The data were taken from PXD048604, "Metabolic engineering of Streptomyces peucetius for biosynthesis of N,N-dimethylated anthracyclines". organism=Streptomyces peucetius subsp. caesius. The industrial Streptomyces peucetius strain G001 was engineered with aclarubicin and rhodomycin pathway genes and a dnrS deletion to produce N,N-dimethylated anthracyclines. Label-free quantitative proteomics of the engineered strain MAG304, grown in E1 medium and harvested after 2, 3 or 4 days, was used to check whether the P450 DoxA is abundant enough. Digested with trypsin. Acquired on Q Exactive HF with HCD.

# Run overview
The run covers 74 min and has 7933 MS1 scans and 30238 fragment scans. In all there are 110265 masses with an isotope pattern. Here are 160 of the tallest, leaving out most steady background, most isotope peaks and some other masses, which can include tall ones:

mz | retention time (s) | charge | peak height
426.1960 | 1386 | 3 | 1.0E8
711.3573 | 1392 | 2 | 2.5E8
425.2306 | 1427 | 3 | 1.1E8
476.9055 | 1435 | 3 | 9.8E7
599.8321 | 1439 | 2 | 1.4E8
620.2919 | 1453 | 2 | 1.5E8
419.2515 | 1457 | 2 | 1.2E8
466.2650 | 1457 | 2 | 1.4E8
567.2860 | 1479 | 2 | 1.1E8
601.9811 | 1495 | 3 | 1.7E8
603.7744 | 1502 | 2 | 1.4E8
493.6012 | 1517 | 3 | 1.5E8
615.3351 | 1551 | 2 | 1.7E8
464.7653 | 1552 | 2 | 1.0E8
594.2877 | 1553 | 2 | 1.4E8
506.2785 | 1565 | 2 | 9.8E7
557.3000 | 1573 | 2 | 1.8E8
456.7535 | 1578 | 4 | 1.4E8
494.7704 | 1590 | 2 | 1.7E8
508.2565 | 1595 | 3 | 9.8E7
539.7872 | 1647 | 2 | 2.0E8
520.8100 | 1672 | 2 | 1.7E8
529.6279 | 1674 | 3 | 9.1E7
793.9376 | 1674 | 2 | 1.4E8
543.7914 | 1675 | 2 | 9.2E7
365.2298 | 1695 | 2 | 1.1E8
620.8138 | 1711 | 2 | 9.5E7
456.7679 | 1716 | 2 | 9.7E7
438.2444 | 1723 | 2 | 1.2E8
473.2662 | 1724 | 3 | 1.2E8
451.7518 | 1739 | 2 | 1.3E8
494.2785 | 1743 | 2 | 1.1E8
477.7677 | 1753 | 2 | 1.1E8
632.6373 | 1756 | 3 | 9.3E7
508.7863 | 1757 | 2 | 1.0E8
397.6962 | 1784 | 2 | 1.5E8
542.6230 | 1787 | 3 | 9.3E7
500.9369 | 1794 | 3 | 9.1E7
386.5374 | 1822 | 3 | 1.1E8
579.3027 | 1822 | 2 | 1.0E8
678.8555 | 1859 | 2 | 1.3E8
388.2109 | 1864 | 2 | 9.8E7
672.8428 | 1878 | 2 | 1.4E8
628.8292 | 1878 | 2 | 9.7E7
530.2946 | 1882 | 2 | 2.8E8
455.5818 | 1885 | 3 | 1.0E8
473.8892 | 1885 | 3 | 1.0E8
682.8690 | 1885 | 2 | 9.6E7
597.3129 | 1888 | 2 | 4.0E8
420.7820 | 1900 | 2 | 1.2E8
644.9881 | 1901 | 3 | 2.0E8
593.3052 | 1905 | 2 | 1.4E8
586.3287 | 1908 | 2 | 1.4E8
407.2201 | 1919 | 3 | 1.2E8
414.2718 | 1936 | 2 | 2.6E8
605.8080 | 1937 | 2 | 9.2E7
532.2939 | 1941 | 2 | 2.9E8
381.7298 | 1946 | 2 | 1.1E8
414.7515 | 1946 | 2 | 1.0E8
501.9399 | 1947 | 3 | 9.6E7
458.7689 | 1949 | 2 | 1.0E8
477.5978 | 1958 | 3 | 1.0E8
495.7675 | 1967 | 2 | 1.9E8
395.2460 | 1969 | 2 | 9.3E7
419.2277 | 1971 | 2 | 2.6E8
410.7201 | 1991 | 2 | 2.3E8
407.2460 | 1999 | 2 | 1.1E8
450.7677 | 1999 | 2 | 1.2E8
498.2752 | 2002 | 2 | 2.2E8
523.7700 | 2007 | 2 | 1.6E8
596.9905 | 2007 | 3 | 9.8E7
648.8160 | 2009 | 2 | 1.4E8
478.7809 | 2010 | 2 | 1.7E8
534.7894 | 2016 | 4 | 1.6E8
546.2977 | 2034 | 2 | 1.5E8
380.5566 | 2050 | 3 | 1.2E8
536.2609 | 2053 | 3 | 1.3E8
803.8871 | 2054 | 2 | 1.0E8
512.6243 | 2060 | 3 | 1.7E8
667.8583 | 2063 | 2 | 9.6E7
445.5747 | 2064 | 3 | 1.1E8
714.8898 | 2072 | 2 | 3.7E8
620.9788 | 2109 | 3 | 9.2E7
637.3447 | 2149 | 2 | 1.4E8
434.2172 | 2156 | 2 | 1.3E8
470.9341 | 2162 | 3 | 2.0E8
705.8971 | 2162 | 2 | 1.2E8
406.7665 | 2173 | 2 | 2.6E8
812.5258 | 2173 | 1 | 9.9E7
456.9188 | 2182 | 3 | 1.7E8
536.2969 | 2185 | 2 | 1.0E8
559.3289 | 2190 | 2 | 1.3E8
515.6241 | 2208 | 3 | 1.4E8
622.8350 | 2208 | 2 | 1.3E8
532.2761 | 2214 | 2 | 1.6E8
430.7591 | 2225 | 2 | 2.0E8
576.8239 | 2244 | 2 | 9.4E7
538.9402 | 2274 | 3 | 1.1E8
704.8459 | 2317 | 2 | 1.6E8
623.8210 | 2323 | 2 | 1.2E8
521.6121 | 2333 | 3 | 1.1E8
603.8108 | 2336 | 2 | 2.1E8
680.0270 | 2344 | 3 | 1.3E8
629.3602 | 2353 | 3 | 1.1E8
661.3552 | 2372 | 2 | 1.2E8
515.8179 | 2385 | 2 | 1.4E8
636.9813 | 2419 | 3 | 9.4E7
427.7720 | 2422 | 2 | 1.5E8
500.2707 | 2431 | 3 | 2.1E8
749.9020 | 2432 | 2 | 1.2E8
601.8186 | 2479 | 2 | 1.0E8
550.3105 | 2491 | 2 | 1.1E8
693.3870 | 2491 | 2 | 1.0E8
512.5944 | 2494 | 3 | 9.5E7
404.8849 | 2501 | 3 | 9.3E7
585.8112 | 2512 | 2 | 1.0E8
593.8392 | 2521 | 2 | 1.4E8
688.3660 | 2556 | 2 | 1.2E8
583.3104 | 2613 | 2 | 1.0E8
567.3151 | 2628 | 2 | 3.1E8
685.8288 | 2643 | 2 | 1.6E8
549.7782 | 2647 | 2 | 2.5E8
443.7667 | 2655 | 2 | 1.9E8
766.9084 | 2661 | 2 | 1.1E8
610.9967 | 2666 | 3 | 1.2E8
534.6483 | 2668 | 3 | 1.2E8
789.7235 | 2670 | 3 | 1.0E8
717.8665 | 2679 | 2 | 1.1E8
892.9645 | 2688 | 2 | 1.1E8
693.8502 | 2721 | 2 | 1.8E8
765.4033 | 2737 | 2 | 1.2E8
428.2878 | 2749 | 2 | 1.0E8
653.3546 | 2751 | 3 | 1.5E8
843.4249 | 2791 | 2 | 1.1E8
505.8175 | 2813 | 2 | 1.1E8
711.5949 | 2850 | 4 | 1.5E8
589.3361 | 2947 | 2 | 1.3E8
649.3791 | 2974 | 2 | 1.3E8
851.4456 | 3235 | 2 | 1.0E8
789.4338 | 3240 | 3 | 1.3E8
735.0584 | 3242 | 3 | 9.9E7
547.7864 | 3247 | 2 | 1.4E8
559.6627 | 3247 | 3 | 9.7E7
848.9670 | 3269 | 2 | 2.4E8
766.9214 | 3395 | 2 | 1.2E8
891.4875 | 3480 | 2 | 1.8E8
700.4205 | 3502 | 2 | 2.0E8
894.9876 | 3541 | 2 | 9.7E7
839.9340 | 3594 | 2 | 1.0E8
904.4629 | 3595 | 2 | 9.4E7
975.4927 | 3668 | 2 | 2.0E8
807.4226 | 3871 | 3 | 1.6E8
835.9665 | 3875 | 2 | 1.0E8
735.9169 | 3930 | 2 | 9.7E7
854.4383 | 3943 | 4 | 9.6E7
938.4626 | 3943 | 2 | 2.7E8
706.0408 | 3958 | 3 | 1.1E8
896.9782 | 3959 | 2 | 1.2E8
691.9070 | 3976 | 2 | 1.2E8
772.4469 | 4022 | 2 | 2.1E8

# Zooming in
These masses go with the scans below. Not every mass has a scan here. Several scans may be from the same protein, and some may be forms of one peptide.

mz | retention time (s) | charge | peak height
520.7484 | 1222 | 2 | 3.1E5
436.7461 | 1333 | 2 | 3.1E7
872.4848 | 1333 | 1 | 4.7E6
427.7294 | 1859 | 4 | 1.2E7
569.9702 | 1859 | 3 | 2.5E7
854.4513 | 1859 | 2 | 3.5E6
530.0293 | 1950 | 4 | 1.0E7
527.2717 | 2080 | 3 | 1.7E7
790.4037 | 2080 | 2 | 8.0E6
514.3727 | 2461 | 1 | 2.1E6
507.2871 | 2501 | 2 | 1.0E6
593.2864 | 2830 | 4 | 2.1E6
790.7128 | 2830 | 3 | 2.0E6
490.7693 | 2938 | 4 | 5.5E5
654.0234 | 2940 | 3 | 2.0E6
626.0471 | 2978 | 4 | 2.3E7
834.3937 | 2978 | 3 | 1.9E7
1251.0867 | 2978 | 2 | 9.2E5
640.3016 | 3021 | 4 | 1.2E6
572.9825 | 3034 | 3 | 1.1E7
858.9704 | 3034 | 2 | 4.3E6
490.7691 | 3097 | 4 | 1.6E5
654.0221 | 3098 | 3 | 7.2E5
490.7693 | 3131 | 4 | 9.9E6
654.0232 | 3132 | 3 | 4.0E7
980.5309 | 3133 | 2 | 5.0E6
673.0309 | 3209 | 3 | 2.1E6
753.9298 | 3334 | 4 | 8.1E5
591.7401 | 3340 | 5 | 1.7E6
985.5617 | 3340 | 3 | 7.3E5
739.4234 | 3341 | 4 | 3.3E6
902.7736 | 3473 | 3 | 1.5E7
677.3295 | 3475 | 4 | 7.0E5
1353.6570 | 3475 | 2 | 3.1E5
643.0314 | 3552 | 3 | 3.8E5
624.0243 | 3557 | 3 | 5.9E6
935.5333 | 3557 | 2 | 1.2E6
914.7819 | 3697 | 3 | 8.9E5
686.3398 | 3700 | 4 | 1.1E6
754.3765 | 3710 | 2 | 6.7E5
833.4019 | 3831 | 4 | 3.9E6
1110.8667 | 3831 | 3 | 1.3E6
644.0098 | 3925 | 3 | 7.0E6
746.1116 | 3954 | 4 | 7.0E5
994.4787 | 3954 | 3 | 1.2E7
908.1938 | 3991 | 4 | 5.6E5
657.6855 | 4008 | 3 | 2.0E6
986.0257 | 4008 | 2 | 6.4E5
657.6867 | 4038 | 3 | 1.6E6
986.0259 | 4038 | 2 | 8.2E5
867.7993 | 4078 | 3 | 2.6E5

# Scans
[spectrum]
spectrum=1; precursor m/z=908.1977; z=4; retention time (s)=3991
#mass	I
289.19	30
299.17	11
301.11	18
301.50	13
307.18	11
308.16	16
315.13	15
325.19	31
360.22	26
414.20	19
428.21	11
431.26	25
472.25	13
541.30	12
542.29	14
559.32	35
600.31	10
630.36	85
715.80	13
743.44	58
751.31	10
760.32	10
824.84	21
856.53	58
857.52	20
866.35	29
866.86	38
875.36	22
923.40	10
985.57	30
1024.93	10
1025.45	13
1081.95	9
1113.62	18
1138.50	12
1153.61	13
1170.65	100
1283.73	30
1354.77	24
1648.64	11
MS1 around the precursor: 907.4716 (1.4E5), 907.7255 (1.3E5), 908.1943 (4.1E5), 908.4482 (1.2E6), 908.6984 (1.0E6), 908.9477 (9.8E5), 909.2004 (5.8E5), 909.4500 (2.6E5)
Suggested sequence: NPLFQSHM[Oxidation]WDGSAETLADN[Deamidated]LTIGQELLAQAAAAK isolated at M+1
Chance of being right: 0.80
Also possible: NPLFQSHM[Oxidation]WDGSAETLADNLTIGQELLAQAAAAK isolated at M+2 0.05
A deamidated peptide is hard to tell from a heavier isotope of the unmodified one.
Source protein: Fructose-bisphosphate aldolase (fbaA, A0ABY6I8X1)
Peak labels for the leading candidate:
289.19 y3
299.17 internal-IGQ
307.18 b3-H2O
308.16 b3-NH3
315.13 internal-GQE
325.19 b3
360.22 y4
428.21 internal-IGQE
431.26 y5
472.25 b4
542.29 y6-NH3
559.32 y6
600.31 b5
630.36 y7
743.44 y8
856.53 y9
985.57 y10
1113.62 y11
1153.61 y12-NH3
1170.65 y12
1283.73 y13

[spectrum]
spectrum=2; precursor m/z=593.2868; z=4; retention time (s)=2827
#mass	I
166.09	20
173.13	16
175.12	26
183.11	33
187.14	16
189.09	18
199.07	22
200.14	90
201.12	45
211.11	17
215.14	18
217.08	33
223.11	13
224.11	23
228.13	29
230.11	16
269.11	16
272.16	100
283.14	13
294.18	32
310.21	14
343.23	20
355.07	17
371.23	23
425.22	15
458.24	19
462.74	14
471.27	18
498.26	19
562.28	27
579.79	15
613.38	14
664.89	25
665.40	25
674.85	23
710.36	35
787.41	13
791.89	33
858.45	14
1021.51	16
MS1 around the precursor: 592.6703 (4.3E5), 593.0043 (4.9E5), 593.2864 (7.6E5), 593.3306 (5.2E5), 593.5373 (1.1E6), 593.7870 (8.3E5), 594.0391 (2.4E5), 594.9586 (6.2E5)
Suggested sequence: NLDTDTQYAFTRPVADHMFK
Chance of being right: 0.90
Source protein: Fructose-bisphosphate aldolase (fbaA, A0ABY6I8X1)
Peak labels:
200.14 a2
211.11 b2-NH3
228.13 b2
283.14 y7³⁺
294.18 y2
425.22 y3
562.28 y4
674.85 y11²⁺
710.36 y12²⁺
791.89 y13²⁺

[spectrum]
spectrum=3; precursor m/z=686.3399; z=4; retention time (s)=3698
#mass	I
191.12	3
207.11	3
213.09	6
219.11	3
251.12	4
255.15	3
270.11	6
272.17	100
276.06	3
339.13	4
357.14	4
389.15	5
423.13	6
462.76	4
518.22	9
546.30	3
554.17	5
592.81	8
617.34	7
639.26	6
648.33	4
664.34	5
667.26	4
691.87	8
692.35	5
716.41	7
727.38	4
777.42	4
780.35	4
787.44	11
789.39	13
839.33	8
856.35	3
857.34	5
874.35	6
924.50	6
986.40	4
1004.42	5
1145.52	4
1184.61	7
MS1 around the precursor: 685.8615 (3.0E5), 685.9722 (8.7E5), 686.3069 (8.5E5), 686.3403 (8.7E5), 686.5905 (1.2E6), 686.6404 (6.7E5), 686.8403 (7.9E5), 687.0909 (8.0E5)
Suggested sequence: GHTDDLMSFLTAAPTPYHAVAAATQR
Chance of being right: 0.90
Peak labels:
462.76 y9²⁺
546.30 y5
592.81 y11²⁺
617.34 y6
639.26 b6
691.87 y13²⁺
716.41 y7
727.38 y14²⁺
787.44 y8
839.33 b8-H2O
857.34 b8
924.50 y9
986.40 b9-H2O
1004.42 b9
1184.61 y11
Probably co-isolated: MFC[Carbamidomethyl]DILMPDGSPSFADPR [z=3] - y2 272.17, b4 554.17, b5 667.26, y7 789.39, y11 1145.52

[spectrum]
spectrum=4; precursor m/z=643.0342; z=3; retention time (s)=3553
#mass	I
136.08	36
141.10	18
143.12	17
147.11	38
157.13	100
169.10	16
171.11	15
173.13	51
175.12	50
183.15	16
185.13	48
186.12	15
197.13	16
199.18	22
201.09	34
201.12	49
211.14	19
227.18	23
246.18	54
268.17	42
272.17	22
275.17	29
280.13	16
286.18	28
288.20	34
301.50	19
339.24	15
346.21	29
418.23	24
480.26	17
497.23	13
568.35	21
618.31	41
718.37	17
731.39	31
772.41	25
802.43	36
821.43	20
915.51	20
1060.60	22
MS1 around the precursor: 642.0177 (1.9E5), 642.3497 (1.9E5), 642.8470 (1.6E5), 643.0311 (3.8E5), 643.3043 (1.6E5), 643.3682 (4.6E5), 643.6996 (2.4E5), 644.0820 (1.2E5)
Suggested sequence: ALTVAELEK[Carbamidomethyl]LAIAEGDVK
Chance of being right: 0.50
Also possible: ALTVAELE[Carbamidomethyl]KLAIAEGDVK 0.10; ALTVAE[Carbamidomethyl]LEKLAIAEGDVK 0.10
The site of the modification is ambiguous.
Peak labels for the leading candidate:
147.11 y1
157.13 a2
185.13 b2
246.18 y2
268.17 b3-H2O
286.18 b3
418.23 y4
618.31 y6
731.39 y7
802.43 y8
915.51 y9

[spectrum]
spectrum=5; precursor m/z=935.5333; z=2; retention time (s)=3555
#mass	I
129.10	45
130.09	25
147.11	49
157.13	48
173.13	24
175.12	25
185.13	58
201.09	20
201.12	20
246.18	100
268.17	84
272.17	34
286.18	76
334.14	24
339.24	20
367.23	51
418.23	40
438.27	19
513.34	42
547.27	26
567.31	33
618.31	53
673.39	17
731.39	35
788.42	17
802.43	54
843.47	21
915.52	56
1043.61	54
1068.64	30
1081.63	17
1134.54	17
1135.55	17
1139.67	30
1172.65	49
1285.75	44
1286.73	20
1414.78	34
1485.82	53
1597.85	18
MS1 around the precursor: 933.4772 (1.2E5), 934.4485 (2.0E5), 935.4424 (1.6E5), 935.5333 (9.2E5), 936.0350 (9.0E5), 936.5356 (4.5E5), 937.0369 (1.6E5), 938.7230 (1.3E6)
Suggested sequence: ALTVAELEKLAIAEGDVK
Chance of being right: 0.99
Peak labels:
129.10 y1-H2O
130.09 y1-NH3
147.11 y1
157.13 a2
173.13 internal-TV-CO
185.13 b2
201.09 internal-AE
201.12 internal-TV
246.18 y2
268.17 b3-H2O
286.18 b3
367.23 b4-H2O
418.23 y4
438.27 b5-H2O
547.27 y5
567.31 b6-H2O
618.31 y6
731.39 y7
802.43 y8
843.47 y16²⁺
915.52 y9
1043.61 y10
1068.64 b10
1139.67 b11
1172.65 y11
1285.75 y12
1414.78 y13
1485.82 y14

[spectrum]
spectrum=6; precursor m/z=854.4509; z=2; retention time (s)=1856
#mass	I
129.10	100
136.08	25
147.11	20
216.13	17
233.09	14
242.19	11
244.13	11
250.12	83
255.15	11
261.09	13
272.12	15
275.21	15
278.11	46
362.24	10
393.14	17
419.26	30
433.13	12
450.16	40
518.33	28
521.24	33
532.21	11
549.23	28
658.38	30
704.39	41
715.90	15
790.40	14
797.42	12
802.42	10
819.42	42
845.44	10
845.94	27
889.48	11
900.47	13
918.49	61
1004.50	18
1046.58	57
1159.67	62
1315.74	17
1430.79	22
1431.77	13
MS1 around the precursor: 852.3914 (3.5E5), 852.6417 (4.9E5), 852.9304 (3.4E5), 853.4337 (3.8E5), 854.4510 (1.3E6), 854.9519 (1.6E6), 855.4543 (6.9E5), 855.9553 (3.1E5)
Suggested sequence: NYDGVLKVDGEVGSKK
Chance of being right: 0.99
Source protein: Fructose-bisphosphate aldolase (fbaA, A0ABY6I8X1)
Peak labels:
129.10 y1-H2O
136.08 Y immonium
147.11 y1
216.13 internal-SK
242.19 internal-LK
244.13 internal-VGS
250.12 a2
261.09 b2-NH3
272.12 internal-DGV
275.21 y2
278.11 b2
362.24 y3
393.14 b3
419.26 y4
433.13 b4-NH3
450.16 b4
518.33 y5
521.24 a5
532.21 b5-NH3
549.23 b5
658.38 y13²⁺
704.39 y7
715.90 y14²⁺
790.40 b7
797.42 y15²⁺
819.42 y8
845.44 prec-H2O²⁺
845.94 prec-NH3²⁺
889.48 b8
900.47 y9-H2O
918.49 y9
1004.50 b9
1046.58 y10
1159.67 y11
1430.79 y14

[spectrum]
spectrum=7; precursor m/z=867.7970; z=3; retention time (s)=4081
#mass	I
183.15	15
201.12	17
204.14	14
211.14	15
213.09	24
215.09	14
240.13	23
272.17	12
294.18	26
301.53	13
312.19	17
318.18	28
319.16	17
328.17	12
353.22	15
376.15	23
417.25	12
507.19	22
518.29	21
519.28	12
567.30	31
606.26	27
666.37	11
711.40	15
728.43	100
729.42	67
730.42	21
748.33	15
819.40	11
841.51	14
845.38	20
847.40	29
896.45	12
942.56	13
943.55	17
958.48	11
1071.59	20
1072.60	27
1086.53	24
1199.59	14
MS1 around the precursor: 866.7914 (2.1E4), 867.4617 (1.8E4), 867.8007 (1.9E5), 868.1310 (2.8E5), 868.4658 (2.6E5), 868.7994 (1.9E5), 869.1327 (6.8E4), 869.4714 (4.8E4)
Suggested sequence: AGLPDYMVPAALMTVETLPLTVNGK
Chance of being right: 0.99
Peak labels:
204.14 y2
240.13 internal-PAA
294.18 internal-TLP-H2O
312.19 internal-TLP
318.18 y3
328.17 internal-MVP
353.22 internal-PAAL
376.15 internal-PDY
417.25 y4
507.19 internal-PDYM
518.29 y5
606.26 internal-PDYMV
711.40 y7-NH3
728.43 y7
748.33 b7
819.40 a8
841.51 y8
847.40 b8
942.56 y9
1071.59 y10
1072.60 y10+i
1086.53 b11
1199.59 b12

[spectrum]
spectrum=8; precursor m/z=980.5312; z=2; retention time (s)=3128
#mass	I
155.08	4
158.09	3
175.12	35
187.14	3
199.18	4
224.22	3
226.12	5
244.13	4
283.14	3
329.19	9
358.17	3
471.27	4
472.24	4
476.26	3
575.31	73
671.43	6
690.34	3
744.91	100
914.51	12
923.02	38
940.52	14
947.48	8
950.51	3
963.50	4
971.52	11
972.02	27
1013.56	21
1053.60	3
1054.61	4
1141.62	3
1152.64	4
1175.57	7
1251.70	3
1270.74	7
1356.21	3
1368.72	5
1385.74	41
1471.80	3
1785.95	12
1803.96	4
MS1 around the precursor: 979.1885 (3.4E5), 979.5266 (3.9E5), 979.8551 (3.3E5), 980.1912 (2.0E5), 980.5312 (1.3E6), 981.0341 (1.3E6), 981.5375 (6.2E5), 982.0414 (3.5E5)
Suggested sequence: DKLDGYVRPLLDISAER
Chance of being right: 0.90
Source protein: Fructose-bisphosphate aldolase (fbaA, A0ABY6I8X1)
Peak labels:
158.09 y1-NH3
175.12 y1
226.12 b2-H2O
244.13 b2
358.17 y3-NH3
472.24 b4
476.26 internal-GYVR
575.31 y5
690.34 y6
744.91 y13²⁺
914.51 y16-NH3²⁺
923.02 y16²⁺
947.48 b8
971.52 prec-H2O²⁺
972.02 prec-NH3²⁺
1013.56 y9
1152.64 y10-NH3
1251.70 y11-NH3
1270.74 b11
1368.72 b12-NH3
1385.74 b12
1471.80 y13-NH3
1785.95 b16

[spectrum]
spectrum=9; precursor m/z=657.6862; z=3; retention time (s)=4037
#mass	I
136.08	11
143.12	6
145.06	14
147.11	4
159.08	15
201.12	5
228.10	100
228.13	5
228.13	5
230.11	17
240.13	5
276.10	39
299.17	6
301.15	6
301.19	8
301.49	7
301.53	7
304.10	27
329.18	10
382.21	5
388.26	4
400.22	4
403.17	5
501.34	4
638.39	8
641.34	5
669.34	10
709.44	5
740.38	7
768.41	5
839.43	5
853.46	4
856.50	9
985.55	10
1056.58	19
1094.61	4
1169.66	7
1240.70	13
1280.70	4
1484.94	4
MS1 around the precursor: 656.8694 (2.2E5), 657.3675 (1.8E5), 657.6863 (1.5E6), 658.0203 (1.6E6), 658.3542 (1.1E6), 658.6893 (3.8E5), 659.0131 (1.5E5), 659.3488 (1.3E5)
Suggested sequence: [Carbamidomethyl]-DMVTGAVALAEFAHIVAAK
Chance of being right: 0.65
Also possible: DM[Carbamidomethyl]VTGAVALAEFAHIVAAK 0.05
The site of the modification is ambiguous.
Source protein: Fructose-bisphosphate aldolase (fbaA, A0ABY6I8X1), if the peptide is right
Peak labels for the leading candidate:
145.06 a1
147.11 y1
201.12 y2-NH3
228.13 internal-GAV
230.11 internal-TGA
276.10 a2
299.17 internal-GAVA
304.10 b2
329.18 internal-VTGA
388.26 y4
403.17 b3
501.34 y5
638.39 y6
709.44 y7
856.50 y8
985.55 y9
1056.58 y10
1169.66 y11
1240.70 y12

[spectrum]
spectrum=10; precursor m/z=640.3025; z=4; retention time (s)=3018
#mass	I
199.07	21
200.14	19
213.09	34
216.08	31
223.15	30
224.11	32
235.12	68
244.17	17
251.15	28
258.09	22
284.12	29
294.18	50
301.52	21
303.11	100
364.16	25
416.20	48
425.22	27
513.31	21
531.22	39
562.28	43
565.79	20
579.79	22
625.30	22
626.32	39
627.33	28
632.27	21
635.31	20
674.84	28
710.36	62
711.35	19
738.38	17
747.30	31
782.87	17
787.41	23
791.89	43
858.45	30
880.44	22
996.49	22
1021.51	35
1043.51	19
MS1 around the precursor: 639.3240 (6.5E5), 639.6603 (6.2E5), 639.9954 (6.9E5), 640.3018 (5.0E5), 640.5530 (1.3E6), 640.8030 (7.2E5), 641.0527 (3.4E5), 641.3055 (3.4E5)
Relative to scan 2, the neutral mass is about 188.06 Da heavier. Recurring here: scan 2's y2, y3, y4, y11²⁺, y12²⁺ and y13²⁺. Shifted by that mass: scan 2's b2 to 416.20 (b3 here).
Suggested sequence: [Carbamidomethyl]-MNLDTDTQYAFTRPVADHMFK
Chance of being right: 0.75
Source protein: Fructose-bisphosphate aldolase (fbaA, A0ABY6I8X1), if the peptide is right
Peak labels:
294.18 y2
303.11 b2
416.20 b3
425.22 y3
531.22 b4
562.28 y4
632.27 b5
674.84 y11²⁺
710.36 y12²⁺
747.30 b6
791.89 y13²⁺

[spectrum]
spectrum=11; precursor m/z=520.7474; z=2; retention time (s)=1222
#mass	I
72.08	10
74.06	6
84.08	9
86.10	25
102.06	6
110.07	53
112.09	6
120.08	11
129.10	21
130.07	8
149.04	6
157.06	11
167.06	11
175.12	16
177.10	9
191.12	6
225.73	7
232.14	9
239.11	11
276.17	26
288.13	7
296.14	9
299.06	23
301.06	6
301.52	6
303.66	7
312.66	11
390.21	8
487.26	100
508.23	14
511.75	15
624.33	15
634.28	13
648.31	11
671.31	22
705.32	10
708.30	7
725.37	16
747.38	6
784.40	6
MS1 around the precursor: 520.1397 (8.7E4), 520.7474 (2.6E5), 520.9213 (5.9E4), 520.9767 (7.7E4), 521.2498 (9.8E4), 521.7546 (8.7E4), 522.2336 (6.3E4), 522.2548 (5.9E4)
Suggested sequence: EWTHPGTGR
Chance of being right: 0.90
Peak labels:
74.06 T immonium
102.06 a1
110.07 H immonium
112.09 R-NH3 immonium
175.12 y1
232.14 y2
239.11 internal-TH
288.13 a2
303.66 y6-H2O²⁺
312.66 y6²⁺
390.21 y4
487.26 y5
511.75 prec-H2O²⁺
624.33 y6
708.30 b6
725.37 y7

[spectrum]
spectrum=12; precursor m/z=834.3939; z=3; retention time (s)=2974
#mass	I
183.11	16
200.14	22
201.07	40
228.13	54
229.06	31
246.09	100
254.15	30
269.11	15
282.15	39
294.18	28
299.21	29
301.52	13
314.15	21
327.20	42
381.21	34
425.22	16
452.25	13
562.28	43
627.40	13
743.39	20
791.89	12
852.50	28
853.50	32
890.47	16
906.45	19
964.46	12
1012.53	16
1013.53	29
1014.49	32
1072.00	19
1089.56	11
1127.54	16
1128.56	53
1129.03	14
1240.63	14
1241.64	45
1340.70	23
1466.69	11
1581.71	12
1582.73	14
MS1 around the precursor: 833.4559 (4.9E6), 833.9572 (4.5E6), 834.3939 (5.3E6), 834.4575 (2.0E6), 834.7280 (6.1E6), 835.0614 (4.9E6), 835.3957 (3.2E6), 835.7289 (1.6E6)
Compared with scan 2, this peptide measures about 131.04 Da heavier. The peaks in common include scan 2's y2, y3, y4 and y13²⁺.
Suggested sequence: MNLDTDTQYAFTRPVADHMFK
Chance of being right: 0.90
Source protein: Fructose-bisphosphate aldolase (fbaA, A0ABY6I8X1)
Peak labels:
229.06 b2-NH3
246.09 b2
294.18 y2
425.22 y3
562.28 y4
791.89 y13²⁺
906.45 y15²⁺
1014.49 y17²⁺
1072.00 y18²⁺
1128.56 y19²⁺
Probably co-isolated: VGAVVLDC[Carbamidomethyl]PEPVALAR [z=2] - b3 228.13, b4 327.20, y8 852.50, y9 1012.53

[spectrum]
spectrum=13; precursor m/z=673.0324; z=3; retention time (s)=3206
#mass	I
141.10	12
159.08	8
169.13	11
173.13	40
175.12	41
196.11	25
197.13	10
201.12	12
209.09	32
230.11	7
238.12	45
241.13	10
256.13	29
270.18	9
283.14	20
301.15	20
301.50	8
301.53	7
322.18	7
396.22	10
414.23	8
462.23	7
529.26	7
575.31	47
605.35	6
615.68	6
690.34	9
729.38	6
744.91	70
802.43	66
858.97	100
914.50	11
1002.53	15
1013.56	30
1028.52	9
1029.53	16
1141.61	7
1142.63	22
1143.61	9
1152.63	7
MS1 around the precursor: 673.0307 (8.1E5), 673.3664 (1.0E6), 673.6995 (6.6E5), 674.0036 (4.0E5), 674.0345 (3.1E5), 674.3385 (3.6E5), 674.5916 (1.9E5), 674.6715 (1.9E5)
Suggested sequence: [Carbamidomethyl]-DKLDGYVRPLLDISAER
Chance of being right: 0.35
Also possible: DK[Carbamidomethyl]LDGYVRPLLDISAER 0.30; D[Carbamidomethyl]KLDGYVRPLLDISAER 0.05
The site of the modification is ambiguous.
Source protein: Fructose-bisphosphate aldolase (fbaA, A0ABY6I8X1), if the peptide is right
Peak labels for the leading candidate:
159.08 internal-SA
173.13 internal-IS-CO
175.12 y1
201.12 internal-IS
256.13 b4-H2O²⁺
283.14 b2-H2O
301.15 b2
396.22 b3-H2O
414.23 b3
462.23 y4
529.26 b4
575.31 y5
615.68 y16³⁺
690.34 y6
744.91 y13²⁺
802.43 y14²⁺
858.97 y15²⁺
914.50 y16-NH3²⁺
1013.56 y9
1152.63 y10-NH3

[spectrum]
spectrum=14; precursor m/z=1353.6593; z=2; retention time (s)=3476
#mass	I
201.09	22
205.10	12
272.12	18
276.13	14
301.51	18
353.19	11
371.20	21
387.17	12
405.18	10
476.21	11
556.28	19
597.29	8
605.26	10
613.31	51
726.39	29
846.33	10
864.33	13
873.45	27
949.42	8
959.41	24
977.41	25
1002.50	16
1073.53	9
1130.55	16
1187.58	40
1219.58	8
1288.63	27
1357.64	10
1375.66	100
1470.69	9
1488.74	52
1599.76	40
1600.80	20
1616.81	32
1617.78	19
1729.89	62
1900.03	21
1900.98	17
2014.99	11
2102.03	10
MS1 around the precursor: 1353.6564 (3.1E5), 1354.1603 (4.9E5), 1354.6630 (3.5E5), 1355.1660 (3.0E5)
Suggested sequence: GFAEAESDGIIQISTGGAEFLGGQHSK
Chance of being right: 0.99
Source protein: Fructose-bisphosphate aldolase (fbaA, A0ABY6I8X1)
Peak labels:
201.09 internal-AE
205.10 b2
272.12 internal-AEA
276.13 b3
353.19 y3-H2O
371.20 y3
387.17 b4-H2O
405.18 b4
476.21 b5
556.28 y5
605.26 b6
613.31 y6
726.39 y7
846.33 b9-H2O
864.33 b9
873.45 y8
949.42 a10
959.41 b10-H2O
977.41 b10
1002.50 y9
1073.53 y10
1130.55 y11
1187.58 y12
1288.63 y13
1357.64 y14-H2O
1375.66 y14
1488.74 y15
1599.76 y16-NH3
1616.81 y16
1729.89 y17
2014.99 y20
2102.03 y21

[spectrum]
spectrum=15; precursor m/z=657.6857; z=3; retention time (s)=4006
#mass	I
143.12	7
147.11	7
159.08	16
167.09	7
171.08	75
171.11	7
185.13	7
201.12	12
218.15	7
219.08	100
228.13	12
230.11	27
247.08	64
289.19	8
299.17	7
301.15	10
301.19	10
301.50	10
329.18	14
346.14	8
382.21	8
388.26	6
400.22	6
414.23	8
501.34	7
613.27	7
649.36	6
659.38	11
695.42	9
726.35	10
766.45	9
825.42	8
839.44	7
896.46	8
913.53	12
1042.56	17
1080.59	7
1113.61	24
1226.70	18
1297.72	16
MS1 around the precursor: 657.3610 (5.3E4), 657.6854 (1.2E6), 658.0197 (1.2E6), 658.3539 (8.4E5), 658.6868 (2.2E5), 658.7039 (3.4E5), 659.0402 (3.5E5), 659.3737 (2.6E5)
Suggested sequence: DMVTGAVALAEFAH[Carbamidomethyl]IVAAK
Chance of being right: 0.90
Source protein: Fructose-bisphosphate aldolase (fbaA, A0ABY6I8X1)
Peak labels:
143.12 internal-AV-CO
147.11 y1
159.08 internal-TG
171.11 internal-AV
185.13 internal-AL
201.12 y2-NH3
218.15 y2
219.08 a2
228.13 internal-GAV
230.11 internal-TGA
247.08 b2
289.19 y3
299.17 internal-GAVA
329.18 internal-VTGA
346.14 b3
388.26 y4
501.34 y5
649.36 y12²⁺
695.42 y6
766.45 y7
913.53 y8
1042.56 y9
1113.61 y10
1226.70 y11
1297.72 y12

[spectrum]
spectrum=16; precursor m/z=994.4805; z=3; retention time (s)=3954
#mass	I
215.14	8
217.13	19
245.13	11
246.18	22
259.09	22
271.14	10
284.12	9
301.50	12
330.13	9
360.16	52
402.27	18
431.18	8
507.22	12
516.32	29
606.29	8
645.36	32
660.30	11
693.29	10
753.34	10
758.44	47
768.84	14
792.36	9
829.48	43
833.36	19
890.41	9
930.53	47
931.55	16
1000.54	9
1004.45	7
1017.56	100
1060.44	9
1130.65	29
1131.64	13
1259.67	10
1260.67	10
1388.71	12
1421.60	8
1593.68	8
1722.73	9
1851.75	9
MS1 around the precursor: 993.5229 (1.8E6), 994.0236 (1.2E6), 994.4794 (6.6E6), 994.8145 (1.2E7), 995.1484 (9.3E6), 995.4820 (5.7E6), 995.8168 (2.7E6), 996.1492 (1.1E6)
Suggested sequence: ADPFDFVFHGGSGSTAEEISTALENGVVK
Chance of being right: 0.99
Source protein: Fructose-bisphosphate aldolase (fbaA, A0ABY6I8X1)
Peak labels:
217.13 internal-PF-CO
245.13 internal-PF
246.18 y2
259.09 internal-EE
271.14 internal-NGV
284.12 b3
330.13 internal-AEE
360.16 internal-DPF
402.27 y4
507.22 internal-PFDF
516.32 y5
606.29 internal-PFDFV
645.36 y6
693.29 b6
758.44 y7
792.36 b7
829.48 y8
930.53 y9
1000.54 y10-NH3
1017.56 y10
1130.65 y11
1259.67 y12
1260.67 y12+i
1388.71 y13
1421.60 b14
1593.68 b16
1722.73 b17
1851.75 b18

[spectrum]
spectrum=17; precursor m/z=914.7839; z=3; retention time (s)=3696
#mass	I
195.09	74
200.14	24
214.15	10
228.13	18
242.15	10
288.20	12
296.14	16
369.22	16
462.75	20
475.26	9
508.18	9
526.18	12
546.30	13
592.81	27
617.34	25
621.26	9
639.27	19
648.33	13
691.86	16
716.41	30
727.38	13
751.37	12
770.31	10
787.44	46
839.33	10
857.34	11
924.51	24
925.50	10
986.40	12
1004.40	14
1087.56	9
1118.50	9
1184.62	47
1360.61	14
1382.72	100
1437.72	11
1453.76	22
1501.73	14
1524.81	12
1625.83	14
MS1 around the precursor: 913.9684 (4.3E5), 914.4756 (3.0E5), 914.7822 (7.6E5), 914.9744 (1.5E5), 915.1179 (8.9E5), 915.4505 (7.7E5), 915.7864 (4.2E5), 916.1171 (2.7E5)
Same neutral mass as scan 3, in a different charge state and at about the same time. The peaks in common include that scan's y7, y8, y9, y9²⁺, y11, y11²⁺, y13²⁺ and y14²⁺.
Suggested sequence: GHTDDLMSFLTAAPTPYHAVAAATQR
Chance of being right: 0.99
Peak labels:
195.09 b2
242.15 internal-AVA
296.14 b3
462.75 y9²⁺
475.26 y4
508.18 b5-H2O
526.18 b5
546.30 y5
592.81 y11²⁺
617.34 y6
621.26 b6-H2O
639.27 b6
691.86 y13²⁺
716.41 y7
727.38 y14²⁺
770.31 b7
787.44 y8
839.33 b8-H2O
857.34 b8
924.51 y9
986.40 b9-H2O
1004.40 b9
1087.56 y10
1184.62 y11
1360.61 b13
1382.72 y13
1453.76 y14
1524.81 y15
1625.83 y16

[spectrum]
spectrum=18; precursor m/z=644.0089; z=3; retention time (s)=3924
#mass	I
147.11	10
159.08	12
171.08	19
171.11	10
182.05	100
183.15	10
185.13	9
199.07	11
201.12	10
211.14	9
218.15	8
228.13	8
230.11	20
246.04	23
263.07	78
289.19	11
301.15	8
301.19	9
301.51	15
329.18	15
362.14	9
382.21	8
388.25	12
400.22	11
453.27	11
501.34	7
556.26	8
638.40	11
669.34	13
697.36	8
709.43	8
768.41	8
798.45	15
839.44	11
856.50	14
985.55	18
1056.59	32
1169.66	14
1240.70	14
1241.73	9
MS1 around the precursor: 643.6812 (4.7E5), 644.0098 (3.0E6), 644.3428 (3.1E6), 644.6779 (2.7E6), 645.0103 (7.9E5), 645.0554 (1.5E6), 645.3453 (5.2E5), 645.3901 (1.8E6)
Against scan 15, the neutral mass is about 41.03 Da lighter. Recurring here: that scan's y1, y2, y3, y4 and y5.
Suggested sequence: DM[Oxidation]VTGAVALAEFAHIVAAK
Chance of being right: 0.99
Source protein: Fructose-bisphosphate aldolase (fbaA, A0ABY6I8X1)
Peak labels:
147.11 y1
159.08 internal-TG
171.11 internal-AV
185.13 internal-AL
199.07 b2-CH4SO
201.12 y2-NH3
218.15 y2
228.13 internal-GAV
230.11 internal-TGA
263.07 b2
289.19 y3
329.18 internal-VTGA
362.14 b3
388.25 y4
501.34 y5
638.40 y6
709.43 y7
856.50 y8
985.55 y9
1056.59 y10
1169.66 y11
1240.70 y12

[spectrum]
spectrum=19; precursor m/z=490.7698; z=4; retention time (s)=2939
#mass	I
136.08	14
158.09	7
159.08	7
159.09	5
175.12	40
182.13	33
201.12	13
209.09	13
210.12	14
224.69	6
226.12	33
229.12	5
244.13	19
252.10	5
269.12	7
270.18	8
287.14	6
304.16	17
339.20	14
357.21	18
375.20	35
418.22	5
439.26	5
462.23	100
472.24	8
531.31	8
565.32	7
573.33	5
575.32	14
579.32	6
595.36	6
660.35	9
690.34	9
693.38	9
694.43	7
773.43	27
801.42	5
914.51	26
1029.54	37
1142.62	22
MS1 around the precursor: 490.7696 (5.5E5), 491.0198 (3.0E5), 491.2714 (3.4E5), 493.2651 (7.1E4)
The same neutral mass as scan 8, in a different charge state, but 3 min earlier. Shared peaks include scan 8's b2, b4, y1, y5 and y6.
Suggested sequence: DKLDGYVRPLLDISAER
Chance of being right: 0.99
Source protein: Fructose-bisphosphate aldolase (fbaA, A0ABY6I8X1)
Peak labels:
136.08 Y immonium
158.09 y1-NH3
159.08 internal-SA
175.12 y1
201.12 internal-IS
226.12 b2-H2O
229.12 internal-LD
244.13 b2
287.14 y2-NH3
304.16 y2
339.20 b3-H2O
357.21 b3
375.20 y3
439.26 internal-PLLD
462.23 y4
472.24 b4
575.32 y5
579.32 b10²⁺
690.34 y6
693.38 b12²⁺
914.51 y16-NH3²⁺

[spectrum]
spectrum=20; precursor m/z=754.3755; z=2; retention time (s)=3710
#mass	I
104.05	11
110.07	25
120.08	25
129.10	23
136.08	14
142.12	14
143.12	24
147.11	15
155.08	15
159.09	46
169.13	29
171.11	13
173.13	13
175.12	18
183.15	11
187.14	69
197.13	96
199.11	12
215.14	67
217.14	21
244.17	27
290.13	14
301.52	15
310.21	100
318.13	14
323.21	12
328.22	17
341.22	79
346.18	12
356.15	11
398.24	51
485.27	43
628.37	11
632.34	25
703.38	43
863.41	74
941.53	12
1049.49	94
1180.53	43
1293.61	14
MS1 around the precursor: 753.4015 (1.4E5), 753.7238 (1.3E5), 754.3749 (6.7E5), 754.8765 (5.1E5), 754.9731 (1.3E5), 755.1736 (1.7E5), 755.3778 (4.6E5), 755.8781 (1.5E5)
Suggested sequence: ITLMWC[Carbamidomethyl]AFSGPPK
Chance of being right: 0.99
Peak labels:
104.05 M immonium
120.08 F immonium
129.10 y1-H2O
147.11 y1
155.08 internal-GP
159.09 W immonium
187.14 a2
197.13 b2-H2O
215.14 b2
244.17 y2
290.13 internal-MW-CO
310.21 b3-H2O
318.13 internal-MW
323.21 y3-H2O
328.22 b3
341.22 y3
346.18 internal-TLM
398.24 y4
485.27 y5
632.34 y6
703.38 y7
863.41 y8
1049.49 y9
1180.53 y10
1293.61 y11

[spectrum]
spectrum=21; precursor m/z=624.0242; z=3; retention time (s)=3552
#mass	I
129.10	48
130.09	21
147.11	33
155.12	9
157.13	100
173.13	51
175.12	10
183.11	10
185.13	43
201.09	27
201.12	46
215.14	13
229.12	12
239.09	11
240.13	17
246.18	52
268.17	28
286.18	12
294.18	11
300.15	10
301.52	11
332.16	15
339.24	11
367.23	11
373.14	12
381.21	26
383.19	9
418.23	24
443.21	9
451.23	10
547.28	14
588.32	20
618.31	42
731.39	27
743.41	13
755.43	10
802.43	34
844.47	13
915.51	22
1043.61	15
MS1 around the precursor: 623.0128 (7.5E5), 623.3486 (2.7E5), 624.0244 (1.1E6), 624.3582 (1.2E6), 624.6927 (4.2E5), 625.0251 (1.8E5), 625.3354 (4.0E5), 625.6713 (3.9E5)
The same neutral mass as scan 5, at another charge and at about the same time. Recurring here: that scan's y2, y4, y5, y6, y7, y8, y9 and y10.
Suggested sequence: ALTVAELEKLAIAEGDVK
Chance of being right: 0.99
Peak labels:
129.10 y1-H2O
130.09 y1-NH3
147.11 y1
157.13 a2
173.13 internal-TV-CO
183.11 internal-TV-H2O
185.13 b2
201.09 internal-AE
201.12 internal-TV
215.14 internal-LT
246.18 y2
268.17 b3-H2O
286.18 b3
300.15 internal-VAE
367.23 b4-H2O
373.14 internal-AEGD
418.23 y4
443.21 internal-AELE
547.28 y5
618.31 y6
731.39 y7
743.41 y14²⁺
755.43 b15²⁺
802.43 y8
915.51 y9
1043.61 y10

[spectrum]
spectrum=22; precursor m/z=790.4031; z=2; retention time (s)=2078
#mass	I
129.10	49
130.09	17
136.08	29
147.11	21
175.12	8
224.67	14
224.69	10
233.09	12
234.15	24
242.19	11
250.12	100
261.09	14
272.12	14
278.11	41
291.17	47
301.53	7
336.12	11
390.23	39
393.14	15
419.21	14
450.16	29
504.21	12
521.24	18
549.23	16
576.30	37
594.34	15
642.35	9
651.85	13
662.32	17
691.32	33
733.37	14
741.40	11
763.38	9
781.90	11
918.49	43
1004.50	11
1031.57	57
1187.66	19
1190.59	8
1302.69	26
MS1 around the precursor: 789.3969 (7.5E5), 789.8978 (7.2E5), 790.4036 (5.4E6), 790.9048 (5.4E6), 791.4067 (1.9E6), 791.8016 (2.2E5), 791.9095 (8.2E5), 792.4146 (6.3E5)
Against scan 6, the neutral mass is about 128.10 Da lighter. Recurring here: that scan's b2, b3, b4, b5, b9 and y1. Moved by the same mass: that scan's b7 to 662.32 (b6 here), y3 to 234.15 (y2 here), y4 to 291.17 (y3 here), y5 to 390.23 (y4 here), y7 to 576.30 (y6 here).
Suggested sequence: NYDGVLKVDGEVGSK
Chance of being right: 0.99
Source protein: Fructose-bisphosphate aldolase (fbaA, A0ABY6I8X1)
Peak labels:
129.10 y1-H2O
130.09 y1-NH3
136.08 Y immonium
147.11 y1
234.15 y2
242.19 internal-LK
250.12 a2
261.09 b2-NH3
272.12 internal-DGV
278.11 b2
291.17 y3
336.12 internal-YDG
390.23 y4
393.14 b3
450.16 b4
521.24 a5
549.23 b5
576.30 y6
594.34 y12²⁺
651.85 y13²⁺
662.32 b6
691.32 y7
733.37 y14²⁺
781.90 prec-NH3²⁺
918.49 y9
1004.50 b9
1031.57 y10
1187.66 y12
1302.69 y13

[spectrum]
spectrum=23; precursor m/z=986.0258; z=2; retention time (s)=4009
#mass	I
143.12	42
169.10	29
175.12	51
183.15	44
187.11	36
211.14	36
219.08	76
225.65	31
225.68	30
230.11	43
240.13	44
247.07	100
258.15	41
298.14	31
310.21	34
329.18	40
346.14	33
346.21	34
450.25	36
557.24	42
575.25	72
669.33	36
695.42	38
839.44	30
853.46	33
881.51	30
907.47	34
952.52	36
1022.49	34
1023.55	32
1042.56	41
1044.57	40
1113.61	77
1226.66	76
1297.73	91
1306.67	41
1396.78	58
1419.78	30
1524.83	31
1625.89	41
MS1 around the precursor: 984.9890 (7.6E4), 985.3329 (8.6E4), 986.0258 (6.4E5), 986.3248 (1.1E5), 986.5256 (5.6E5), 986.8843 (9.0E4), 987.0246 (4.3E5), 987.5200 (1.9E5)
Suggested sequence: DMVTGAVALAEFAHIVAAK[Carbamidomethyl]
Chance of being right: 0.30
Source protein: Fructose-bisphosphate aldolase (fbaA, A0ABY6I8X1), if the peptide is right
Peak labels:
187.11 y1-NH3
219.08 a2
230.11 internal-TGA
247.07 b2
258.15 y2-NH3
329.18 y3-NH3
346.14 b3
346.21 y3
557.24 b6-H2O
575.25 b6
695.42 y6
1042.56 y9
1113.61 y10
1297.73 y12
1396.78 y13
1524.83 y15
1625.89 y16

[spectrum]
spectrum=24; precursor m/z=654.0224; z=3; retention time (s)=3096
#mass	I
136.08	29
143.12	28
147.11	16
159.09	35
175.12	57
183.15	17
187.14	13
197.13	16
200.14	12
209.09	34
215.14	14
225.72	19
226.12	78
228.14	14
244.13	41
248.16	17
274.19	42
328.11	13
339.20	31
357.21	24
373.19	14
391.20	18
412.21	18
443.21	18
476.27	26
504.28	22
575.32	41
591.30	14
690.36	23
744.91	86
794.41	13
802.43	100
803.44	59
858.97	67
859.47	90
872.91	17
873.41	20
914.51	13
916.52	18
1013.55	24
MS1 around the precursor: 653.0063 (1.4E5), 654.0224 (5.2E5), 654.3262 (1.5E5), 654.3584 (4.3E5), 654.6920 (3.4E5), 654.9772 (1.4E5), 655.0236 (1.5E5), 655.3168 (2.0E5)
The same neutral mass as scan 8, in a different charge state. Recurring here: that scan's b2, y1, y5, y9 and y13²⁺.
Suggested sequence: DKLDGYVRPLLDISAER
Chance of being right: 0.99
Source protein: Fructose-bisphosphate aldolase (fbaA, A0ABY6I8X1)
Peak labels:
136.08 Y immonium
175.12 y1
226.12 b2-H2O
244.13 b2
339.20 b3-H2O
357.21 b3
575.32 y5
744.91 y13²⁺
802.43 y14²⁺
858.97 y15²⁺
859.47 y15²⁺+i
914.51 y16-NH3²⁺
916.52 y8
1013.55 y9

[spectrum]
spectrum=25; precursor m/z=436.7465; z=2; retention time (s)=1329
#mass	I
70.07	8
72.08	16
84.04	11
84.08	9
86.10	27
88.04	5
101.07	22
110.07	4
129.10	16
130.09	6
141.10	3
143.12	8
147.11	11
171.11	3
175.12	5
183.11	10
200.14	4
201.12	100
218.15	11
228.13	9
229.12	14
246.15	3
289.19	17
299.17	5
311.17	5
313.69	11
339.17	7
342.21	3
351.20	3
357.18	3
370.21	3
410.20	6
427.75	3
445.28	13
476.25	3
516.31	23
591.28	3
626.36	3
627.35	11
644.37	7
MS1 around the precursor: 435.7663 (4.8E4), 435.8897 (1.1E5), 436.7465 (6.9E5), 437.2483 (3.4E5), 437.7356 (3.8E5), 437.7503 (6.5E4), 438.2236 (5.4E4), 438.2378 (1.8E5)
Suggested sequence: DLQAGVAAK
Chance of being right: 0.99
Source protein: Fructose-bisphosphate aldolase (fbaA, A0ABY6I8X1)
Peak labels:
72.08 V immonium
84.04 Q-NH3 immonium
84.08 K-NH3 immonium
86.10 L/I immonium
88.04 a1
101.07 Q immonium
129.10 y1-H2O
130.09 y1-NH3
143.12 internal-VA-CO
147.11 y1
171.11 internal-VA
200.14 y2-H2O
201.12 a2
218.15 y2
228.13 internal-AGV
229.12 b2
289.19 y3
299.17 internal-AGVA
339.17 b3-H2O
357.18 b3
370.21 internal-LQAG
410.20 b4-H2O
445.28 y5
516.31 y6
627.35 y7-NH3
644.37 y7

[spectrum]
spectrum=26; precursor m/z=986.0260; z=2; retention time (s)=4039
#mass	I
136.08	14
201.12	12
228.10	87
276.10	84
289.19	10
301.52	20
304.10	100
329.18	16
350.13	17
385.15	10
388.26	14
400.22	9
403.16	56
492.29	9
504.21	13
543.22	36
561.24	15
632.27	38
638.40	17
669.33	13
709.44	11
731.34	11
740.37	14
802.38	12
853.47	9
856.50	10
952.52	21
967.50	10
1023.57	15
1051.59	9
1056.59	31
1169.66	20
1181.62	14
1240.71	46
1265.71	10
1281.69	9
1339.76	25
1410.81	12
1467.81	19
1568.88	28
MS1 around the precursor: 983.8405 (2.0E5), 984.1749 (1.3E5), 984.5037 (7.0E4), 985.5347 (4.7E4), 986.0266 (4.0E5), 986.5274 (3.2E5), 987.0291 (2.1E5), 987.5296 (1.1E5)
Compared with scan 18, the neutral mass is about 41.03 Da heavier. Recurring here: that scan's y3, y4, y6, y7, y8, y10, y11 and y12. Shifted by that mass: scan 18's b2 to 304.10, b3 to 403.16.
Suggested sequence: [Carbamidomethyl]-DMVTGAVALAEFAHIVAAK
Chance of being right: 0.70
Source protein: Fructose-bisphosphate aldolase (fbaA, A0ABY6I8X1), if the peptide is right
Peak labels:
201.12 y2-NH3
276.10 a2
289.19 y3
304.10 b2
329.18 internal-VTGA
385.15 b3-H2O
388.26 y4
403.16 b3
504.21 b4
543.22 b5-H2O
561.24 b5
632.27 b6
638.40 y6
709.44 y7
731.34 b7
802.38 b8
856.50 y8
1056.59 y10
1169.66 y11
1240.71 y12
1339.76 y13
1410.81 y14
1467.81 y15
1568.88 y16

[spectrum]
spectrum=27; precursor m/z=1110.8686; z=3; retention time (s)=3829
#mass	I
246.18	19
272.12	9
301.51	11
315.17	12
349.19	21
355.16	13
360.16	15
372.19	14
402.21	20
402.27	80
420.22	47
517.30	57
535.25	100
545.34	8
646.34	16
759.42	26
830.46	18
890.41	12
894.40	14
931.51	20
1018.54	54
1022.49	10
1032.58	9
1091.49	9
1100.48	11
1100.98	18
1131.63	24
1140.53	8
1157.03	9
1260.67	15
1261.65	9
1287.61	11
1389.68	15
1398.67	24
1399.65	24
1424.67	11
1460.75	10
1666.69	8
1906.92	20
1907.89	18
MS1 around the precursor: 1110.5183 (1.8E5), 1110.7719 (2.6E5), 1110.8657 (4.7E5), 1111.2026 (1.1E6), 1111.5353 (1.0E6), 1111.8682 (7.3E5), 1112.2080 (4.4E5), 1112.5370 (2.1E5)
Suggested sequence: YGKADPFDFVFHGGSGSTAEEISTALEN[Deamidated]GVVK
Chance of being right: 0.98
Source protein: Fructose-bisphosphate aldolase (fbaA, A0ABY6I8X1)
Peak labels:
246.18 y2
272.12 internal-N[Deamidated]GV
315.17 internal-KAD
349.19 b3
360.16 internal-DPF
372.19 internal-GKAD
402.21 b4-H2O
402.27 y4
420.22 b4
517.30 y5
535.25 b5
646.34 y6
759.42 y7
830.46 y8
894.40 b8
931.51 y9
1018.54 y10
1022.49 y21²⁺
1100.48 b21²⁺
1100.98 b21²⁺+i
1131.63 y11
1140.53 b10
1157.03 b22²⁺
1260.67 y12
1287.61 b11
1398.67 y27²⁺
1424.67 b12
1460.75 y14
1906.92 y20

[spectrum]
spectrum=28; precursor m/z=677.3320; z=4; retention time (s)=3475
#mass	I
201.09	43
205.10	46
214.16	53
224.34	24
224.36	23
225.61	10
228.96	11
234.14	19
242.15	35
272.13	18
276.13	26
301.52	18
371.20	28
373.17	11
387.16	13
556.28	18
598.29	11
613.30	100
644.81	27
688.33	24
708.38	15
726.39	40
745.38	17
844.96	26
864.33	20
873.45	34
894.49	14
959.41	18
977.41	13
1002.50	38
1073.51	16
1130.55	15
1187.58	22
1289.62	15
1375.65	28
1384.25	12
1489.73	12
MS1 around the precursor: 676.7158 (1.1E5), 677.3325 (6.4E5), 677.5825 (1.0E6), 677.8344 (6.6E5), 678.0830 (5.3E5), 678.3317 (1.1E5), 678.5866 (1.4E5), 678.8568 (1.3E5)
The same neutral mass as scan 14, at another charge and at about the same time. The peaks in common include scan 14's y5, y6, y7, y8, y9, y11, y12 and y14.
Suggested sequence: GFAEAESDGIIQISTGGAEFLGGQHSK
Chance of being right: 0.99
Source protein: Fructose-bisphosphate aldolase (fbaA, A0ABY6I8X1)
Peak labels:
201.09 internal-AE
205.10 b2
214.16 internal-IQ-CO
234.14 y2
242.15 internal-IQ
272.13 internal-AEA
276.13 b3
371.20 y3
373.17 internal-SDGI
387.16 b4-H2O
556.28 y5
613.30 y6
644.81 y13²⁺
688.33 y14²⁺
708.38 y7-H2O
726.39 y7
864.33 b9
873.45 y8
959.41 b10-H2O
977.41 b10
1002.50 y9
1130.55 y11
1187.58 y12
1375.65 y14

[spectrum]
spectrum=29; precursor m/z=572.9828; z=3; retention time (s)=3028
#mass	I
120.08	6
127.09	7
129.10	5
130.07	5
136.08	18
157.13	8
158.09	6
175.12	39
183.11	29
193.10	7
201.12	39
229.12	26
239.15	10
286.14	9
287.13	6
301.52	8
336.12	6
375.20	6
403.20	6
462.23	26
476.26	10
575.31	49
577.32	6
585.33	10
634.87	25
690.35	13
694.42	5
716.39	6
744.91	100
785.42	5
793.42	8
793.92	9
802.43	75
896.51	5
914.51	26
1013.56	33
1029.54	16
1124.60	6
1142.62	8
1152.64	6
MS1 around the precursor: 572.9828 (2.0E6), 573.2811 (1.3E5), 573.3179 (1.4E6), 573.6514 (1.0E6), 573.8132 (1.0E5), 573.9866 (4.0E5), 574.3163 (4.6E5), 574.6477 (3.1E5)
Relative to scan 24, this peptide measures about 243.12 Da lighter. Shared peaks include that scan's y1, y5, y9, y13²⁺ and y14²⁺.
Suggested sequence: LDGYVRPLLDISAER
Chance of being right: 0.99
Source protein: Fructose-bisphosphate aldolase (fbaA, A0ABY6I8X1)
Peak labels:
136.08 Y immonium
158.09 y1-NH3
175.12 y1
201.12 a2
229.12 b2
286.14 b3
287.13 y2-NH3
336.12 internal-DGY
375.20 y3
462.23 y4
476.26 internal-GYVR
575.31 y5
585.33 y10²⁺
634.87 y11²⁺
716.39 y12²⁺
744.91 y13²⁺
785.42 y7-H2O
793.42 y14-H2O²⁺
793.92 y14-NH3²⁺
802.43 y14²⁺
914.51 b8
1013.56 y9
1124.60 b10-H2O
1142.62 b10
1152.64 y10-NH3

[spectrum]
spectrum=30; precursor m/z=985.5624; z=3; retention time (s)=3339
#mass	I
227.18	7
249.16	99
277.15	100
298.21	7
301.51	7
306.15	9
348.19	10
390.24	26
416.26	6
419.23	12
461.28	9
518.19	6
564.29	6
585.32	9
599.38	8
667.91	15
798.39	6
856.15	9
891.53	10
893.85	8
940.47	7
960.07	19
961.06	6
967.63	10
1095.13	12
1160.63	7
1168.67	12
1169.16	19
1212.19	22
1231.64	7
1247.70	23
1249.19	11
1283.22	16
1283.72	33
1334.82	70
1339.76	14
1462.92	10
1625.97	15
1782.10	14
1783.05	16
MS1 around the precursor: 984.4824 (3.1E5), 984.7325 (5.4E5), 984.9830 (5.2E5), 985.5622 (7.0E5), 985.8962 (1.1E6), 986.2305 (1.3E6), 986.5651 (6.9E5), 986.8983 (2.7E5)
Suggested sequence: YLLAASFGNVHGVYKPGNVVLRPELLK
Chance of being right: 0.99
Source protein: Fructose-bisphosphate aldolase (fbaA, A0ABY6I8X1)
Peak labels:
227.18 internal-LL
249.16 a2
277.15 b2
298.21 internal-LLA
306.15 internal-ASF
390.24 b3
461.28 b4
599.38 y5
667.91 y12²⁺
891.53 y16²⁺
960.07 y17²⁺
967.63 y8
1095.13 y20²⁺
1168.67 y21²⁺
1212.19 y22²⁺
1247.70 y23²⁺
1283.22 y24²⁺
1283.72 y24²⁺+i
1334.82 y12
1339.76 y25²⁺
1462.92 y13
1625.97 y14

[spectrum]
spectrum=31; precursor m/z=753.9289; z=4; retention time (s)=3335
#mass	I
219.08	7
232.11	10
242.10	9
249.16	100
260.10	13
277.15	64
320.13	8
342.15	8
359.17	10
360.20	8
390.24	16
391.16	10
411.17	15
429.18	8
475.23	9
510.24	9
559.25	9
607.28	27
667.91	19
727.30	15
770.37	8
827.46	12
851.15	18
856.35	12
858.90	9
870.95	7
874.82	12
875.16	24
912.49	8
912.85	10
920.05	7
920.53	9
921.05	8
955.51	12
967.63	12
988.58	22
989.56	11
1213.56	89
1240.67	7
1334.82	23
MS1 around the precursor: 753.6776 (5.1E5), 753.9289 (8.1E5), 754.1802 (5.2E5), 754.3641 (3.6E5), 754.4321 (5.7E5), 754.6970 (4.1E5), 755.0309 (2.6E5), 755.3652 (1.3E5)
Suggested sequence: YLLAASFGNVHGVYK[Carboxymethyl]PGNVVLRPELLK
Chance of being right: 0.35
Source protein: Fructose-bisphosphate aldolase (fbaA, A0ABY6I8X1), if the peptide is right
Peak labels:
249.16 a2
277.15 b2
390.24 b3
667.91 y12²⁺
875.16 y24³⁺
912.85 y25³⁺
920.53 y16²⁺
967.63 y8
1334.82 y12

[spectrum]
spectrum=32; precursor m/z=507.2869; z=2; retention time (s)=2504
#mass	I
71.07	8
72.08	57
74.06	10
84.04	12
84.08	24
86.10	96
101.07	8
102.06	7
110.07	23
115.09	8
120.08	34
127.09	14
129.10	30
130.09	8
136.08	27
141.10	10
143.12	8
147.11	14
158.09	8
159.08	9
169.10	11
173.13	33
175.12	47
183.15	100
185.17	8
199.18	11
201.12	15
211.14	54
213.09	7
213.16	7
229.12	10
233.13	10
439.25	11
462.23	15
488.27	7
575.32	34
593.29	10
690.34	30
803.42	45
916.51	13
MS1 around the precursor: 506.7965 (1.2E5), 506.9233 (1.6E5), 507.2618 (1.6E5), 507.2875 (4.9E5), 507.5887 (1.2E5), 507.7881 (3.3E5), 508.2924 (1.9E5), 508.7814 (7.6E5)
Against scan 29, the neutral mass is about 703.37 Da lighter. Shared peaks include that scan's y1, y4 and y5. Moved by the same mass: scan 29's b8 to 211.14 (b2 here), b10 to 439.25 (b4 here).
Suggested sequence: PLLDISAER
Chance of being right: 0.99
Source protein: Fructose-bisphosphate aldolase (fbaA, A0ABY6I8X1)
Peak labels:
84.04 E-H2O immonium
86.10 L/I immonium
102.06 E immonium
158.09 y1-NH3
159.08 internal-SA
173.13 internal-IS-CO
175.12 y1
183.15 a2
201.12 internal-IS
211.14 b2
229.12 internal-LD
439.25 b4
462.23 y4
575.32 y5
690.34 y6
803.42 y7
916.51 y8

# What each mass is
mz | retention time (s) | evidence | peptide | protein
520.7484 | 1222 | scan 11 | EWTHPGTGR | -
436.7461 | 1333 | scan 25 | DLQAGVAAK | fbaA
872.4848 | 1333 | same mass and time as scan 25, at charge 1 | DLQAGVAAK | fbaA
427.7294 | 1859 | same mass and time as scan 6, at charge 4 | NYDGVLKVDGEVGSKK | fbaA
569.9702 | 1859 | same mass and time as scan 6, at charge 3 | NYDGVLKVDGEVGSKK | fbaA
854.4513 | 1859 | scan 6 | NYDGVLKVDGEVGSKK | fbaA
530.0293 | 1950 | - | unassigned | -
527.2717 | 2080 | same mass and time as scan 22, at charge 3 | NYDGVLKVDGEVGSK | fbaA
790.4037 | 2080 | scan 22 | NYDGVLKVDGEVGSK | fbaA
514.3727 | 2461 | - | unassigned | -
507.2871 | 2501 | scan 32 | PLLDISAER | fbaA
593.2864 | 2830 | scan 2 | NLDTDTQYAFTRPVADHMFK | fbaA
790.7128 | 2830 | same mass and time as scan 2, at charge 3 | NLDTDTQYAFTRPVADHMFK | fbaA
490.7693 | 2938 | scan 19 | DKLDGYVRPLLDISAER | fbaA
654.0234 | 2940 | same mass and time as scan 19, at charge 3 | DKLDGYVRPLLDISAER | fbaA
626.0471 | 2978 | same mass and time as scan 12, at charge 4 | MNLDTDTQYAFTRPVADHMFK | fbaA
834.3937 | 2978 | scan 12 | MNLDTDTQYAFTRPVADHMFK | fbaA
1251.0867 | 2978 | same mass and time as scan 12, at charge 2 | MNLDTDTQYAFTRPVADHMFK | fbaA
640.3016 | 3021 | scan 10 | [Carbamidomethyl]-MNLDTDTQYAFTRPVADHMFK (uncertain) | fbaA, if the peptide is right
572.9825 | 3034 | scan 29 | LDGYVRPLLDISAER | fbaA
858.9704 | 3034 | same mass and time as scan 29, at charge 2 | LDGYVRPLLDISAER | fbaA
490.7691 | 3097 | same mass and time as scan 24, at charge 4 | DKLDGYVRPLLDISAER | fbaA
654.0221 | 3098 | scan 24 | DKLDGYVRPLLDISAER | fbaA
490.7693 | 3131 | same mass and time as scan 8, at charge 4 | DKLDGYVRPLLDISAER | fbaA
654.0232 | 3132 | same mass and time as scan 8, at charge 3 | DKLDGYVRPLLDISAER | fbaA
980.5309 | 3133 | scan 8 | DKLDGYVRPLLDISAER | fbaA
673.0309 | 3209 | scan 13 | [Carbamidomethyl]-DKLDGYVRPLLDISAER (only a guess) | fbaA, if the peptide is right
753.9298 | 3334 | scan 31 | YLLAASFGNVHGVYK[Carboxymethyl]PGNVVLRPELLK (only a guess) | fbaA, if the peptide is right
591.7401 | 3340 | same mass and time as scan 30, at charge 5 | YLLAASFGNVHGVYKPGNVVLRPELLK | fbaA
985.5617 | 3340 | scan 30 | YLLAASFGNVHGVYKPGNVVLRPELLK | fbaA
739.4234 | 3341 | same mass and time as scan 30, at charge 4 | YLLAASFGNVHGVYKPGNVVLRPELLK | fbaA
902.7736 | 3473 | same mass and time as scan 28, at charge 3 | GFAEAESDGIIQISTGGAEFLGGQHSK | fbaA
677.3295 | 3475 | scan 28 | GFAEAESDGIIQISTGGAEFLGGQHSK | fbaA
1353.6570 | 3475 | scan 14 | GFAEAESDGIIQISTGGAEFLGGQHSK | fbaA
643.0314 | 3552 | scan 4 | ALTVAELEK[Carbamidomethyl]LAIAEGDVK (uncertain) | -
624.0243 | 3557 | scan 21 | ALTVAELEKLAIAEGDVK | -
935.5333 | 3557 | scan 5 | ALTVAELEKLAIAEGDVK | -
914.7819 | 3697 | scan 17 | GHTDDLMSFLTAAPTPYHAVAAATQR | -
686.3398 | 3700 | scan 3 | GHTDDLMSFLTAAPTPYHAVAAATQR | -
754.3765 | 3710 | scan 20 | ITLMWC[Carbamidomethyl]AFSGPPK | -
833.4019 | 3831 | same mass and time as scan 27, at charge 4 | YGKADPFDFVFHGGSGSTAEEISTALEN[Deamidated]GVVK | fbaA
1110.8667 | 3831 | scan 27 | YGKADPFDFVFHGGSGSTAEEISTALEN[Deamidated]GVVK | fbaA
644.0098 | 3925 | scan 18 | DM[Oxidation]VTGAVALAEFAHIVAAK | fbaA
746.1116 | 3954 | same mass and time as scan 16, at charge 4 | ADPFDFVFHGGSGSTAEEISTALENGVVK | fbaA
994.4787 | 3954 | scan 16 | ADPFDFVFHGGSGSTAEEISTALENGVVK | fbaA
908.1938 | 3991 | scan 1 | NPLFQSHM[Oxidation]WDGSAETLADN[Deamidated]LTIGQELLAQAAAAK isolated at M+1 (uncertain) | fbaA
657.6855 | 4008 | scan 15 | DMVTGAVALAEFAH[Carbamidomethyl]IVAAK | fbaA
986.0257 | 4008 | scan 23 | DMVTGAVALAEFAHIVAAK[Carbamidomethyl] (only a guess) | fbaA, if the peptide is right
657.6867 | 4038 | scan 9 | [Carbamidomethyl]-DMVTGAVALAEFAHIVAAK (uncertain) | fbaA, if the peptide is right
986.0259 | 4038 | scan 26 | [Carbamidomethyl]-DMVTGAVALAEFAHIVAAK (uncertain) | fbaA, if the peptide is right
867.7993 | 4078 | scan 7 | AGLPDYMVPAALMTVETLPLTVNGK | -

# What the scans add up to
- Scans 1, 2, 6, 8, 12, 14, 15, 16, 18, 19, 22, 24, 25, 27, 28, 29, 30 and 32: 14 peptides of Fructose-bisphosphate aldolase (fbaA, A0ABY6I8X1). These scans cover residues 40-85, 100-116, 122-155 and 202-306 of its 340 residues. Scans 9, 10, 13, 23, 26 and 31 may belong here too.